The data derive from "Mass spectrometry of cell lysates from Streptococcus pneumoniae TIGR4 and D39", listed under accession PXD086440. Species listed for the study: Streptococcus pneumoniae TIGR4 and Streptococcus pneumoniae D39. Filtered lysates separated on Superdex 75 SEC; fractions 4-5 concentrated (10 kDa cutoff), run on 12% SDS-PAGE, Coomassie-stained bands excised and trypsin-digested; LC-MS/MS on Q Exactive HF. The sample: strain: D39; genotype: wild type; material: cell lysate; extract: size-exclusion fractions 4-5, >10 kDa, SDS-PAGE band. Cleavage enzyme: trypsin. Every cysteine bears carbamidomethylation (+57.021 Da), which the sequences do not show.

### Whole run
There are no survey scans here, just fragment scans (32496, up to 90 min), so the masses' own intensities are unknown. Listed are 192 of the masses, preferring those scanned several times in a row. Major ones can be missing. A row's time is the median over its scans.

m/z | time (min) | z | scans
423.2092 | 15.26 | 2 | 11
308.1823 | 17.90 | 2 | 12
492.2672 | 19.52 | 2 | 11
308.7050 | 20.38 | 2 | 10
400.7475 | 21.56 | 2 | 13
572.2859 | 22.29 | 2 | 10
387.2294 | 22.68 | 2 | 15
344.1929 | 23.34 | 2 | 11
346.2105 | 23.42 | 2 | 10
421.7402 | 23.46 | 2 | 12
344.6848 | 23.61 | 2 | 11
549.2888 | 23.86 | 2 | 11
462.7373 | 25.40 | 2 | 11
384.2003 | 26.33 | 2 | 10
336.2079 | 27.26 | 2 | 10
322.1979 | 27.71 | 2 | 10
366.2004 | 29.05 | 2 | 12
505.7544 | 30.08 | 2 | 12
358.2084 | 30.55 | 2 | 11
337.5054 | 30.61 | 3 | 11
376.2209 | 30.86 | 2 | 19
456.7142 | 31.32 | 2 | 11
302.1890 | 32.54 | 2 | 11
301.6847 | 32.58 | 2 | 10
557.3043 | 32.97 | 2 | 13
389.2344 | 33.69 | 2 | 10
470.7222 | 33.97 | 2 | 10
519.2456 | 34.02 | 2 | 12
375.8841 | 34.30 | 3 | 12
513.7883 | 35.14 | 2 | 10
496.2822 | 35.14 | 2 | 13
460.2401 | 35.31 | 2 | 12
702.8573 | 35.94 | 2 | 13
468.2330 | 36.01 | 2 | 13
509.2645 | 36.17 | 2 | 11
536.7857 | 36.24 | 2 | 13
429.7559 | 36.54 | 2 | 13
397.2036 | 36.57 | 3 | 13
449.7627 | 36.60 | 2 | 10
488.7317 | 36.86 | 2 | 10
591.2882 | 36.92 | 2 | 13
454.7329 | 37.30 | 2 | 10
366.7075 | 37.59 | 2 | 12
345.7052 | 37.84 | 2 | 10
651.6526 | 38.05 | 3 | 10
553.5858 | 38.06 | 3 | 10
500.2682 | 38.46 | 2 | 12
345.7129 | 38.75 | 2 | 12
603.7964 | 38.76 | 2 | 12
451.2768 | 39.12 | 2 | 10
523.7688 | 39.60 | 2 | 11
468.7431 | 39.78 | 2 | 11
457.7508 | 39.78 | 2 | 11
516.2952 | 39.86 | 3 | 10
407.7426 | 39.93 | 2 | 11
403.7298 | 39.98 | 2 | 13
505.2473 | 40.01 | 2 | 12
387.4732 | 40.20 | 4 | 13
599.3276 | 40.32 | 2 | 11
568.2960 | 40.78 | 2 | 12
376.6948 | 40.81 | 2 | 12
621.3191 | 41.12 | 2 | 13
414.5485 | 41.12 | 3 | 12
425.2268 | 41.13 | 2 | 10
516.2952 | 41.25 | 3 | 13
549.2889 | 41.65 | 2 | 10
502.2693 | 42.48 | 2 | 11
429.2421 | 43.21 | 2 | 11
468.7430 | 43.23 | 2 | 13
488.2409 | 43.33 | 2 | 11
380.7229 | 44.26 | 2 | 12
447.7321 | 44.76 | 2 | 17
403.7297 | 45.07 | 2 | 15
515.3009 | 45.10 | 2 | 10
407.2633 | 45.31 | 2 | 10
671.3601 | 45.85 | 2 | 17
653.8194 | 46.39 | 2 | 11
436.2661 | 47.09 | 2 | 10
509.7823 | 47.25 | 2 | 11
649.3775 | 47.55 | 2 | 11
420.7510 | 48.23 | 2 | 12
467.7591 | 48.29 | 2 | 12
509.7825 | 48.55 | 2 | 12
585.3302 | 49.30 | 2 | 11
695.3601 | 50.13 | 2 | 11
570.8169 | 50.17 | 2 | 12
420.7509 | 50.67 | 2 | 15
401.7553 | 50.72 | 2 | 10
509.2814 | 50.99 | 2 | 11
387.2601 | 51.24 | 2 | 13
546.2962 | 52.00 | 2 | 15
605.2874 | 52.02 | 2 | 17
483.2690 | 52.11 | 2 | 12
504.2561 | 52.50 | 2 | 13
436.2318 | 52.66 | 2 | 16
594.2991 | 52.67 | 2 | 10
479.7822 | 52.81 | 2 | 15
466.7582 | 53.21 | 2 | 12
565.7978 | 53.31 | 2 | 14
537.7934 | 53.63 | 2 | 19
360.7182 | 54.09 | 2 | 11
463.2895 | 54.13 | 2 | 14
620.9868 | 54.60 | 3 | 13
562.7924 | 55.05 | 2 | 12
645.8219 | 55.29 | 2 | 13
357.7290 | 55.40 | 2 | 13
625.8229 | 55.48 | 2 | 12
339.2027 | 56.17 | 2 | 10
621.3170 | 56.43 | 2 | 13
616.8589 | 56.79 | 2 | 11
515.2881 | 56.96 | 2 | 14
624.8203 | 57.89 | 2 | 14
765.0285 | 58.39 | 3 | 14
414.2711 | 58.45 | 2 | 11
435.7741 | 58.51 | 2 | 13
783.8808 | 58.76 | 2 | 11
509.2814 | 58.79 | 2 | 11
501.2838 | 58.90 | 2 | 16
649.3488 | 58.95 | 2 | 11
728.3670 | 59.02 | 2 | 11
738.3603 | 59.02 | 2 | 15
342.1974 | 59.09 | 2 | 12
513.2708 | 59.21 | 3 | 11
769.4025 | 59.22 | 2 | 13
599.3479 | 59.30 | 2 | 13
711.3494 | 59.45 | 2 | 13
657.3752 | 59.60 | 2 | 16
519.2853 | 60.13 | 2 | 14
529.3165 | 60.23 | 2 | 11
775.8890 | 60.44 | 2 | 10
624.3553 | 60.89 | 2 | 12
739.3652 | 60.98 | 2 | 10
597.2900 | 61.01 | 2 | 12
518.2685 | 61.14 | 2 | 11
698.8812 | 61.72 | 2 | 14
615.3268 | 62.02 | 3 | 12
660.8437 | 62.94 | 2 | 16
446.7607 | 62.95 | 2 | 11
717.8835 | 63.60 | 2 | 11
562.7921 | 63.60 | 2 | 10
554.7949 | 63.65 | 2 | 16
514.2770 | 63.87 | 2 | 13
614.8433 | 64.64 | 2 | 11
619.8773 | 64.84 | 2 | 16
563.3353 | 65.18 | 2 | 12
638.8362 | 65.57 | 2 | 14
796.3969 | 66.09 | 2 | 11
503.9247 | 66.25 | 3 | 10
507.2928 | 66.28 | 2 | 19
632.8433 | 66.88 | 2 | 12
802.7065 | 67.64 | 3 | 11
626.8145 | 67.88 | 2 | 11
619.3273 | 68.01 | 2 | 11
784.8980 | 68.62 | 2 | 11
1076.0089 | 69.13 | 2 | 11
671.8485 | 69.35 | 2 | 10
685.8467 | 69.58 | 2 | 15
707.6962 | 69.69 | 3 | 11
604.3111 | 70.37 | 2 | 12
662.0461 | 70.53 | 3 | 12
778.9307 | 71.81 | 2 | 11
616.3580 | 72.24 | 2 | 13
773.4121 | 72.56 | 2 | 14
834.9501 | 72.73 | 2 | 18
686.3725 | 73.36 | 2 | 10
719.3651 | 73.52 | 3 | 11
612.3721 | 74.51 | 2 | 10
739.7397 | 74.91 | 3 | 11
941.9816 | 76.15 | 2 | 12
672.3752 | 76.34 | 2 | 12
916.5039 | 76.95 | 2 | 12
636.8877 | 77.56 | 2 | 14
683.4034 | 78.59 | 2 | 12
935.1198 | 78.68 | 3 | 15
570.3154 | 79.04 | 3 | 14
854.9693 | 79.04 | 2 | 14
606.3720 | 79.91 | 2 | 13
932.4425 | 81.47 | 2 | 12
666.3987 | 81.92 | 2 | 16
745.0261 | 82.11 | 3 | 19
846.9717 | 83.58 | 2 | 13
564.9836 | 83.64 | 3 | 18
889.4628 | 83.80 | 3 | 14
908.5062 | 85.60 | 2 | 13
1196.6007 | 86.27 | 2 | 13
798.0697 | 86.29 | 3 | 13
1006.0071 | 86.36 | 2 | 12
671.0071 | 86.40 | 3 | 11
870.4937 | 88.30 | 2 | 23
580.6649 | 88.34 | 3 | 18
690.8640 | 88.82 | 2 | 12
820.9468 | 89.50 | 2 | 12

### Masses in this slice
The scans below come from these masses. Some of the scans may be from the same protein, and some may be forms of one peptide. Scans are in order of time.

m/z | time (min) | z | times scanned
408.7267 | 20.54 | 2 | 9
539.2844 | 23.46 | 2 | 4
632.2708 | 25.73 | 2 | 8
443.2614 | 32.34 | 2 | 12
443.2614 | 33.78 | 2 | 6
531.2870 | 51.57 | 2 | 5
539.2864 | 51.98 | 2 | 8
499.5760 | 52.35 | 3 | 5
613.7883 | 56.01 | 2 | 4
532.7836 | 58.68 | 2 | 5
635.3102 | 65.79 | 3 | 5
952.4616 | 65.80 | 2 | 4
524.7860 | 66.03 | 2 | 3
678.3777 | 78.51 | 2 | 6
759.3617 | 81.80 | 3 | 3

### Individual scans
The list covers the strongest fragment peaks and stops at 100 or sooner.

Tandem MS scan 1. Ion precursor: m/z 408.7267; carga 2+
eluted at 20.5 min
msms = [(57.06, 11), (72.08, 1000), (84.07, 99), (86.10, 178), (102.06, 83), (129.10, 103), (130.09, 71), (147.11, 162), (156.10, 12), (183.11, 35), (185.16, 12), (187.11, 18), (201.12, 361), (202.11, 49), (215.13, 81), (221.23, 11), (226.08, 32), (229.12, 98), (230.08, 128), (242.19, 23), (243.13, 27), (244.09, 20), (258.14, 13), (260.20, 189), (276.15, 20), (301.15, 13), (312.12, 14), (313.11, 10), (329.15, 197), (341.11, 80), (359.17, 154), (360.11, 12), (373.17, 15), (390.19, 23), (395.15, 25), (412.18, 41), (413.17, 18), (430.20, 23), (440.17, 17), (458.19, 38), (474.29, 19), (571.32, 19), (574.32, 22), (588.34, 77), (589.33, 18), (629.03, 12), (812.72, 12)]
Assigned peaks:
147.11  y1 +K
260.20  y2 +L
474.29  y4 +DV
588.34  y5 +N
229.12  b2 +VE
458.19  b4 +ND
129.10  y1-H2O
130.09  y1-NH3
242.19  y2-H2O
440.17  b4-H2O
201.12  a2
430.20  a4
226.08  internal EN-H2O
230.08  internal ND
244.09  internal EN
329.15  internal NDV
72.08  V immonium
86.10  L/I immonium
102.06  E immonium
Matches: {"VENDVLK": "95%"}
Source protein: Aminopeptidase (pepN, A0A0H2ZN13)

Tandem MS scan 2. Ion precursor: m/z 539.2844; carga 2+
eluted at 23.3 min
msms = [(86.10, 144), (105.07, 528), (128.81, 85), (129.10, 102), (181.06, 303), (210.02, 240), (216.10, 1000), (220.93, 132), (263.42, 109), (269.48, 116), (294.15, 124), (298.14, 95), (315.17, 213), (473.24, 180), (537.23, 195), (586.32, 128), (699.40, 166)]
Assigned peaks:
294.15  y2 +M[+15.9949]K
537.23  y4 +NE
216.10  b2 +SQ
315.17  b3 +V
129.10  y1-H2O
586.32  y5-CH4SO
699.40  y6-CH4SO
298.14  b3-NH3
86.10  L/I immonium
Matches: {"SQVLINEM[+15.9949]K": "99%"}
Source protein: Aminopeptidase (pepN, A0A0H2ZN13)

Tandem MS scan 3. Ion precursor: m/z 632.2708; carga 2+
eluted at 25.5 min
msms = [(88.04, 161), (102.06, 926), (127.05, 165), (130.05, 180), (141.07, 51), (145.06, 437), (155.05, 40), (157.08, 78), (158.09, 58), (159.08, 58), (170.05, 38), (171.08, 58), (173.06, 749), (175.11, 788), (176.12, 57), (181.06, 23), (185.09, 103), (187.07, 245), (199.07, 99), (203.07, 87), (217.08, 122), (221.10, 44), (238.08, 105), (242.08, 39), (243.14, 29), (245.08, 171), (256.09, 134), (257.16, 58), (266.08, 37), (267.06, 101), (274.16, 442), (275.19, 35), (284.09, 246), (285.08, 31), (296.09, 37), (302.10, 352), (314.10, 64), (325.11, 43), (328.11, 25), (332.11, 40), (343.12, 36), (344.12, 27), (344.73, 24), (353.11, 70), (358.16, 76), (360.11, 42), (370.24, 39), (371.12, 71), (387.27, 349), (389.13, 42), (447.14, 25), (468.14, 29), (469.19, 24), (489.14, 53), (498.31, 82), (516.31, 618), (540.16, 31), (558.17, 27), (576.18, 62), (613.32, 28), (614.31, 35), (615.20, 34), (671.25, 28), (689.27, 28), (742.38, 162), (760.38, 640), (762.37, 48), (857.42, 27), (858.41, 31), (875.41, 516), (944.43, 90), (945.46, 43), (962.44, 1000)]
Assigned peaks:
387.27  y3 +LVR
516.31  y4 +E
760.38  y6 +ED
875.41  y7 +D
962.44  y8 +S
173.06  b2 +DG
302.10  b3 +E
389.13  b4 +S
158.09  y1-NH3
257.16  y2-NH3
370.24  y3-NH3
498.31  y4-H2O
614.31  y5-NH3
742.38  y6-H2O
944.43  y8-H2O
155.05  b2-H2O
284.09  b3-H2O
371.12  b4-H2O
88.04  a1
145.06  a2
159.08  internal GE-CO
187.07  internal GE
199.07  internal ES-H2O
203.07  internal SD
217.08  internal ES
243.14  internal EL
245.08  internal DE
314.10  internal ESD-H2O
332.11  internal ESD
358.16  internal DEL
360.11  internal DED
447.14  internal SDED
489.14  internal DEDE
102.06  E immonium
Matches: {"DGESDEDELVR": "99%"}
Source protein: Aminopeptidase (pepN, A0A0H2ZN13)

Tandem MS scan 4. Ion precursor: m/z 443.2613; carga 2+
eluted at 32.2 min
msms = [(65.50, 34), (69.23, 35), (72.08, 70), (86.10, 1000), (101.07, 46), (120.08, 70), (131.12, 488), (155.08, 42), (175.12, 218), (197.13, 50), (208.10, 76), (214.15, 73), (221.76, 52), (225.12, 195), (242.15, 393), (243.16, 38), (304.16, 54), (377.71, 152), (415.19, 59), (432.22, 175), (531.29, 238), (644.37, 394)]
Assigned peaks:
175.12  y1 +R
304.16  y2 +E
432.22  y3 +Q
531.29  y4 +V
644.37  y5 +I
242.15  b2 +LQ
415.19  y3-NH3
377.71  y6-H2O²⁺
225.12  b2-NH3
214.15  a2
72.08  V immonium
86.10  L/I immonium
101.07  Q immonium
Matches: {"LQIVQER": "99%"}
Source protein: Aminopeptidase (pepN, A0A0H2ZN13)

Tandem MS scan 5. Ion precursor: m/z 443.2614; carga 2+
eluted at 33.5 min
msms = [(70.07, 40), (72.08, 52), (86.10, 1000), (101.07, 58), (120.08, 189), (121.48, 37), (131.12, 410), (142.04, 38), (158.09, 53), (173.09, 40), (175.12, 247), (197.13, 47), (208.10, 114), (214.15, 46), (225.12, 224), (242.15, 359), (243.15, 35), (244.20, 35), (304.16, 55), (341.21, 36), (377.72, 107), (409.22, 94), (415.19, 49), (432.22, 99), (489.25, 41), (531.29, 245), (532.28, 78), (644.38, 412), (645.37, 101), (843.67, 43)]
Same precursor as scan 4. Recurring here: scan 4's b2, y1, y2, y3, y4 and y5.
Assigned peaks:
175.12  y1 +R
304.16  y2 +E
432.22  y3 +Q
531.29  y4 +V
644.38  y5 +I
242.15  b2 +LQ
158.09  y1-NH3
415.19  y3-NH3
377.72  y6-H2O²⁺
225.12  b2-NH3
214.15  a2
72.08  V immonium
86.10  L/I immonium
101.07  Q immonium
Matches: {"LQIVQER": "99%"}
Source protein: Aminopeptidase (pepN, A0A0H2ZN13)

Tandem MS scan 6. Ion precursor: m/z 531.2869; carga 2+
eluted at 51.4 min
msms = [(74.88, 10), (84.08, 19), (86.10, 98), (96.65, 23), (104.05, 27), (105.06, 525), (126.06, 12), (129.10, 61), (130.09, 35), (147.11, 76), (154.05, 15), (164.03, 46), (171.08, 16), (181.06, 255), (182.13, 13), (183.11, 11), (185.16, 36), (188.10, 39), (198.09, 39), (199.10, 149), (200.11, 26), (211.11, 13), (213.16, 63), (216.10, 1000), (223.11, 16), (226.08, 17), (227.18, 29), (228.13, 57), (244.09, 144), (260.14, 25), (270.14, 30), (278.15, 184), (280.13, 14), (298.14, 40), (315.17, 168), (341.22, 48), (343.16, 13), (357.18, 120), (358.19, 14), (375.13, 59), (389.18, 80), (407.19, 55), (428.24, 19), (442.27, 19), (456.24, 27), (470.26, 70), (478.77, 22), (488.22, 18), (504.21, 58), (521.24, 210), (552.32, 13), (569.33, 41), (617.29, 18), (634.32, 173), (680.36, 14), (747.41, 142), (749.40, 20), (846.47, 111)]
Against scan 2, the neutral mass is about 16.00 Da lighter. The peaks in common include that scan's b2 and b3. Moved by the same mass: scan 2's y2 to 278.15, y4 to 521.24.
Assigned peaks:
147.11  y1 +K
278.15  y2 +M
407.19  y3 +E
521.24  y4 +N
634.32  y5 +I
747.41  y6 +L
846.47  y7 +V
216.10  b2 +SQ
315.17  b3 +V
428.24  b4 +L
129.10  y1-H2O
130.09  y1-NH3
260.14  y2-H2O
389.18  y3-H2O
504.21  y4-NH3
617.29  y5-NH3
478.77  y8-H2O²⁺
198.09  b2-H2O
298.14  b3-NH3
188.10  a2
185.16  internal VL-CO
213.16  internal VL
226.08  internal NE-H2O
227.18  internal LI
228.13  internal QV
244.09  internal NE
341.22  internal QVL
375.13  internal NEM
84.08  K-NH3 immonium
86.10  L/I immonium
104.05  M immonium
Matches: {"SQVLINEMK": "99%"}
Source protein: Aminopeptidase (pepN, A0A0H2ZN13)

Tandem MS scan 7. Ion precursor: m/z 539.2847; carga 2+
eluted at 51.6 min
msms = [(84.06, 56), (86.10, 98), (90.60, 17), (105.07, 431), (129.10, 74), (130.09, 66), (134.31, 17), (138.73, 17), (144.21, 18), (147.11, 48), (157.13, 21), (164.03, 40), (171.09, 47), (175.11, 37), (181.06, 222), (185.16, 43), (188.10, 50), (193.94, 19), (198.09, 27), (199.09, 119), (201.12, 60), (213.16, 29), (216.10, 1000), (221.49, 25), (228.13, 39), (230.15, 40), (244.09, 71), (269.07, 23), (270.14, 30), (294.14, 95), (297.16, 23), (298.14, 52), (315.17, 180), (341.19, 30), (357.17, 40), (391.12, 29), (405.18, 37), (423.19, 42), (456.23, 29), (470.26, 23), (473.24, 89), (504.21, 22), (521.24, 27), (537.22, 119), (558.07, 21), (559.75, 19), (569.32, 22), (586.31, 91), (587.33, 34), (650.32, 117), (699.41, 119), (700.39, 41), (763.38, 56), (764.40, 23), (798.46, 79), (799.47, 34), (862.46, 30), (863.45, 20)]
The same precursor as scan 2, but 28 min later. The peaks in common include that scan's b2, b3, y2 and y4.
Assigned peaks:
147.11  y1 +K
294.14  y2 +M[+15.9949]
423.19  y3 +E
537.22  y4 +N
650.32  y5 +I
862.46  y7 +VL
216.10  b2 +SQ
315.17  b3 +V
129.10  y1-H2O
130.09  y1-NH3
405.18  y3-H2O
473.24  y4-CH4SO
198.09  b2-H2O
297.16  b3-H2O
298.14  b3-NH3
188.10  a2
185.16  internal VL-CO
213.16  internal VL
228.13  internal QV
244.09  internal NE
470.26  internal LINE
504.21  internal INEM[+15.9949]
86.10  L/I immonium
Matches: {"SQVLINEM[+15.9949]K": "99%"}
Source protein: Aminopeptidase (pepN, A0A0H2ZN13)

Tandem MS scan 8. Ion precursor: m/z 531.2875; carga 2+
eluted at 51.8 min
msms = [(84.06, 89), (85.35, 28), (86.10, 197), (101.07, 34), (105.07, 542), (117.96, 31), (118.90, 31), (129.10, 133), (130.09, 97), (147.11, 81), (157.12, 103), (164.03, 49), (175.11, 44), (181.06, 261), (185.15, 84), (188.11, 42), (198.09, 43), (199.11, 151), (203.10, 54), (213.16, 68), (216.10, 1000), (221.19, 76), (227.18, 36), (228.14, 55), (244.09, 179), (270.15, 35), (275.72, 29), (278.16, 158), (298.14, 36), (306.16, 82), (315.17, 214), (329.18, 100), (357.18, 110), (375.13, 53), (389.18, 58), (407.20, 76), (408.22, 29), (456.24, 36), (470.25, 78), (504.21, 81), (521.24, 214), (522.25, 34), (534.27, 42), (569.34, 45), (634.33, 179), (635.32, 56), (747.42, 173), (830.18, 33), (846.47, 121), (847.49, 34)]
Same precursor as scan 6 and at about the same time. Shared peaks include scan 6's b3, y1, y2, y3, y4, y5, y6 and y7.
Assigned peaks:
147.11  y1 +K
278.16  y2 +M
407.20  y3 +E
521.24  y4 +N
634.33  y5 +I
747.42  y6 +L
846.47  y7 +V
216.10  b2 +SQ
315.17  b3 +V
129.10  y1-H2O
130.09  y1-NH3
389.18  y3-H2O
504.21  y4-NH3
198.09  b2-H2O
298.14  b3-NH3
188.11  a2
213.16  internal VL
227.18  internal LI
228.14  internal QV
244.09  internal NE
357.18  internal INE
375.13  internal NEM
86.10  L/I immonium
101.07  Q immonium
Matches: {"SQVLINEMK": "99%"}
Source protein: Aminopeptidase (pepN, A0A0H2ZN13)

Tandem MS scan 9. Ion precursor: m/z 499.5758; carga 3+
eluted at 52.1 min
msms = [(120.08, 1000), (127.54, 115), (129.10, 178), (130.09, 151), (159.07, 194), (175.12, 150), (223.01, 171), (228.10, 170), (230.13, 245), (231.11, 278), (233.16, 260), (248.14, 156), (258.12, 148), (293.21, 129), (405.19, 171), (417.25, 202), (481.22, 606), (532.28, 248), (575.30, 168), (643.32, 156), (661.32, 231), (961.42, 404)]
Assigned peaks:
175.12  y1 +R
417.25  y3 +KN
532.28  y4 +D
661.32  y5 +E
961.42  y8 +GEN
481.22  y8²⁺
258.12  b2-H2O
405.19  b3-H2O
575.30  b5-H2O
248.14  a2
120.08  F immonium
Matches: {"QFFIGENEDKNR": "90%"}
Source protein: Aminopeptidase (pepN, A0A0H2ZN13)

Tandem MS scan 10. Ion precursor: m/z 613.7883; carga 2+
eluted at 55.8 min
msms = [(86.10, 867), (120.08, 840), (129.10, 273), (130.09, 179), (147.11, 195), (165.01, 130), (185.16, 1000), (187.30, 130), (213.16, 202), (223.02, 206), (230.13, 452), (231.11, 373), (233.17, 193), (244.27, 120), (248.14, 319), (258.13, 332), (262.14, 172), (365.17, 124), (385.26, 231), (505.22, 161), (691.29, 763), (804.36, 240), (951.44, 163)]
Against scan 9, this peptide measures about 270.14 Da lighter. Shifted by that mass: scan 9's y3 to 147.11 (y1 here), y4 to 262.14 (y2 here), y8 to 691.29 (y6 here).
Assigned peaks:
147.11  y1 +K
262.14  y2 +D
505.22  y4 +NE
691.29  y6 +GE
804.36  y7 +I
951.44  y8 +F
129.10  y1-H2O
130.09  y1-NH3
258.13  b2-H2O
248.14  a2
86.10  L/I immonium
120.08  F immonium
Matches: {"QFFIGENEDK": "99%"}
Source protein: Aminopeptidase (pepN, A0A0H2ZN13)

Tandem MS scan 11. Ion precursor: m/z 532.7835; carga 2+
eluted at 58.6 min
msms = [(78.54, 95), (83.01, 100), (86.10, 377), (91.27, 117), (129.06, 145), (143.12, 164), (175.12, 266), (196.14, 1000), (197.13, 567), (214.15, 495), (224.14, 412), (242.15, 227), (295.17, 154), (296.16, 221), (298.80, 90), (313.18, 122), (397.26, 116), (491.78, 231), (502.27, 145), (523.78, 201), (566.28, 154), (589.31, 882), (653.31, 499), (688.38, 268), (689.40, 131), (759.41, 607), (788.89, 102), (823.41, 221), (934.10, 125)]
Assigned peaks:
175.12  y1 +R
566.28  y4 +MM[+15.9949]I
653.31  y5 +S
823.41  y7 +AV
242.15  b2 +QL
313.18  b3 +A
589.31  y5-CH4SO
688.38  y6-CH4SO
759.41  y7-CH4SO
224.14  b2-H2O
295.17  b3-H2O
296.16  b3-NH3
214.15  a2
523.78  prec-H2O²⁺
86.10  L/I immonium
Matches: {"QLAVSMM[+15.9949]IR": "60%", "QLAVSM[+15.9949]MIR": "35%"}
Same sequence; the site is what is uncertain.
Source protein: Aminopeptidase (pepN, A0A0H2ZN13)

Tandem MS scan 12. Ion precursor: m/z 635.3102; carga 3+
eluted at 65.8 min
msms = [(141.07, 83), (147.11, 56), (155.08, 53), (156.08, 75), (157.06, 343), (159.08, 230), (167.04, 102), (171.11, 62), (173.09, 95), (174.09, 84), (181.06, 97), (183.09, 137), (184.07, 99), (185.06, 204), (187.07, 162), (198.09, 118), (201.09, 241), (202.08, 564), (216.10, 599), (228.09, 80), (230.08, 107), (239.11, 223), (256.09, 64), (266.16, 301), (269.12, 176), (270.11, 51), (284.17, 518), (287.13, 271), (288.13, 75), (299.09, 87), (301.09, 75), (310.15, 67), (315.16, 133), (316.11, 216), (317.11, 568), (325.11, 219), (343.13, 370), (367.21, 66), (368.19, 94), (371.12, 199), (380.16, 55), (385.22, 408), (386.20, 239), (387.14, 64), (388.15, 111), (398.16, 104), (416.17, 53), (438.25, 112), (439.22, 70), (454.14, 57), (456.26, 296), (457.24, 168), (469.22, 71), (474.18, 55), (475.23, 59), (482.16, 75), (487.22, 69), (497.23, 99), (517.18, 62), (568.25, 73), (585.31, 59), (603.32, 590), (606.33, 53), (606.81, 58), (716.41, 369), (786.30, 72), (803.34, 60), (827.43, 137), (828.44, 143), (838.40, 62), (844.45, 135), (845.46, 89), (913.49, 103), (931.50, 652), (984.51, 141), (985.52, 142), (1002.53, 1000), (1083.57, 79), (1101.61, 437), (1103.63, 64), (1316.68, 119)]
Assigned peaks:
147.11  y1 +K
284.17  y2 +H
385.22  y3 +T
456.26  y4 +A
603.32  y5 +F
716.41  y6 +I
931.50  y8 +SQ
1002.53  y9 +A
1101.61  y10 +V
1316.68  y12 +SQ
202.08  b2 +SN
317.11  b3 +D
388.15  b4 +A
517.18  b5 +E
266.16  y2-H2O
367.21  y3-H2O
368.19  y3-NH3
438.25  y4-H2O
439.22  y4-NH3
585.31  y5-H2O
827.43  y7-NH3
913.49  y8-H2O
457.24  y8-H2O²⁺
984.51  y9-H2O
985.52  y9-NH3
606.33  y11-H2O²⁺
184.07  b2-H2O
185.06  b2-NH3
299.09  b3-H2O
371.12  b4-NH3
786.30  b8-NH3
174.09  a2
141.07  internal AS-H2O
155.08  internal AT-H2O
159.08  internal AS
171.11  internal VA
173.09  internal AT
187.07  internal DA
198.09  internal SQ-H2O
201.09  internal AE
216.10  internal SQ
230.08  internal ND
239.11  internal TH
269.12  internal ASQ-H2O
287.13  internal ASQ
310.15  internal ATH
315.16  internal SQV
316.11  internal DAE
386.20  internal ASQV
828.44  y7-NH3 iso1
Matches: {"SNDAEASQVASQIFATHK": "99%"}
Source protein: Aminopeptidase (pepN, A0A0H2ZN13)

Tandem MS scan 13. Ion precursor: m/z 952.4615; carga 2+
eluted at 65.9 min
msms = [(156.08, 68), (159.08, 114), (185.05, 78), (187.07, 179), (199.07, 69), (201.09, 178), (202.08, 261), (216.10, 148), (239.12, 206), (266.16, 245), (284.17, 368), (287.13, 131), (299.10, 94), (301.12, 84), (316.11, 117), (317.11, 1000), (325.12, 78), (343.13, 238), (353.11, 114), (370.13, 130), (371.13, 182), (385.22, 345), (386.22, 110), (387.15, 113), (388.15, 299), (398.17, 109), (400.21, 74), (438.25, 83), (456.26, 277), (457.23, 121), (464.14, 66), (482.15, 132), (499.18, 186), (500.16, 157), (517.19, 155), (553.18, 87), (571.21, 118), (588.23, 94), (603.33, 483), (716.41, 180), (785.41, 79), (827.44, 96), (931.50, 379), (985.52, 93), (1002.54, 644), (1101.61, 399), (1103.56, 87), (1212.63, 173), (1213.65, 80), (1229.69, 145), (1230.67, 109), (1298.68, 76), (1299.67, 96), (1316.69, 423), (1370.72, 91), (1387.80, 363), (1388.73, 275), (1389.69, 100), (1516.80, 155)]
The same neutral mass as scan 12, in a different charge state and at about the same time. The peaks in common include that scan's y3, y4, y5, y6, y8, y9, y10 and y12.
Assigned peaks:
284.17  y2 +HK
385.22  y3 +T
456.26  y4 +A
603.33  y5 +F
716.41  y6 +I
931.50  y8 +SQ
1002.54  y9 +A
1101.61  y10 +V
1229.69  y11 +Q
1316.69  y12 +S
1516.80  y14 +EA
202.08  b2 +SN
317.11  b3 +D
388.15  b4 +A
517.19  b5 +E
588.23  b6 +A
266.16  y2-H2O
438.25  y4-H2O
827.44  y7-NH3
985.52  y9-NH3
1212.63  y11-NH3
1298.68  y12-H2O
1299.67  y12-NH3
1370.72  y13-NH3
785.41  y15-H2O²⁺
185.05  b2-NH3
299.10  b3-H2O
370.13  b4-H2O
371.13  b4-NH3
499.18  b5-H2O
500.16  b5-NH3
159.08  internal AS
187.07  internal DA
201.09  internal AE
216.10  internal SQ
239.12  internal TH
287.13  internal ASQ
301.12  internal NDA
316.11  internal DAE
387.15  internal DAEA
Matches: {"SNDAEASQVASQIFATHK": "99%"}
Source protein: Aminopeptidase (pepN, A0A0H2ZN13)

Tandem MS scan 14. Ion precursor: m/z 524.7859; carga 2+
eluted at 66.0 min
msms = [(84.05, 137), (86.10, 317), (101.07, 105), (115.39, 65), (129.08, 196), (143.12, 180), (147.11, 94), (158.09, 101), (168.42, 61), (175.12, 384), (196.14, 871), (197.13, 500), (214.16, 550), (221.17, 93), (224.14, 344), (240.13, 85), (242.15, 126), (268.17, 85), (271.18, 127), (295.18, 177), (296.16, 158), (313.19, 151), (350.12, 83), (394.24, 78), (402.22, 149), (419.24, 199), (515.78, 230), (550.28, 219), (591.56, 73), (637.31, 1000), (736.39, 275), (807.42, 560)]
Assigned peaks:
175.12  y1 +R
419.24  y3 +MI
550.28  y4 +M
637.31  y5 +S
736.39  y6 +V
807.42  y7 +A
242.15  b2 +QL
313.19  b3 +A
158.09  y1-NH3
271.18  y2-NH3
402.22  y3-NH3
224.14  b2-H2O
295.18  b3-H2O
296.16  b3-NH3
101.07  a1
214.16  a2
515.78  prec-H2O²⁺
350.12  internal SMM
84.05  Q-NH3 immonium
86.10  L/I immonium
Matches: {"QLAVSMMIR": "99%"}
Source protein: Aminopeptidase (pepN, A0A0H2ZN13)

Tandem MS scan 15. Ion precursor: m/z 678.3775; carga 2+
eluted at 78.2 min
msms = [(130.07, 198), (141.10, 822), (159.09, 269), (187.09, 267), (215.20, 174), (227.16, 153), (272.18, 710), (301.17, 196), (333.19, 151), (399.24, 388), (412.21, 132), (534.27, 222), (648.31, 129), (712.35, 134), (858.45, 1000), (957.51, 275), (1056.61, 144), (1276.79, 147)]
Assigned peaks:
333.19  y2 +WK
534.27  y4 +SN
648.31  y5 +N
858.45  y7 +PL
957.51  y8 +V
399.24  b3 +LWV
272.18  a2
159.09  W immonium
Matches: {"LWVVPLNSNWK": "99%"}
Source protein: Aminopeptidase (pepN, A0A0H2ZN13)

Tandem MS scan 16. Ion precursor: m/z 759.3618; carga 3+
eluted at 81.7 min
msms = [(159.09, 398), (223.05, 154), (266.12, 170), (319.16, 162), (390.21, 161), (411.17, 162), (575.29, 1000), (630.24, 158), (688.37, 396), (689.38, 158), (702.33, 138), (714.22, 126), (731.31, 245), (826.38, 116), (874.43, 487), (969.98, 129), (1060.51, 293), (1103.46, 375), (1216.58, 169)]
Assigned peaks:
390.21  y4
575.29  y6 +GQ
688.37  y7 +L
874.43  y9 +DA
1060.51  y10 +W
266.12  b2 +HQ
731.31  b6
1103.46  b10
1216.58  b11 +L
411.17  b3-H2O
826.38  b7-H2O
159.09  W immonium
Matches: {"HQYSNTIGSDLWDALGQASGR": "90%"}
Source protein: Aminopeptidase (pepN, A0A0H2ZN13)

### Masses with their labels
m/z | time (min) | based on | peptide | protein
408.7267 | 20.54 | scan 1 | VENDVLK | pepN
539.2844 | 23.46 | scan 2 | SQVLINEM[+15.9949]K | pepN
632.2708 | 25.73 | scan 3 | DGESDEDELVR | pepN
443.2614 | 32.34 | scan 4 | LQIVQER | pepN
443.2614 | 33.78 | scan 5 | LQIVQER | pepN
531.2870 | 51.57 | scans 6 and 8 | SQVLINEMK | pepN
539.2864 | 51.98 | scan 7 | SQVLINEM[+15.9949]K | pepN
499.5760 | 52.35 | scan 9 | QFFIGENEDKNR | pepN
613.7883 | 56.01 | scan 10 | QFFIGENEDK | pepN
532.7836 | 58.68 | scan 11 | QLAVSMM[+15.9949]IR (site uncertain) | pepN
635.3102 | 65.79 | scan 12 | SNDAEASQVASQIFATHK | pepN
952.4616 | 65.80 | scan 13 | SNDAEASQVASQIFATHK | pepN
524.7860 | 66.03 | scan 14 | QLAVSMMIR | pepN
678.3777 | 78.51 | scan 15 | LWVVPLNSNWK | pepN
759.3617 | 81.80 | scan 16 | HQYSNTIGSDLWDALGQASGR | pepN

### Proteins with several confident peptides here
- Scans 1, 2, 3, 4, 5, 6, 7, 8, 9, 10, 11, 12, 13, 14, 15 and 16: 10 peptides of Aminopeptidase (pepN, A0A0H2ZN13). These scans cover residues 409-429, 451-457, 462-484, 546-552, 627-664 and 676-684 of its 848 residues.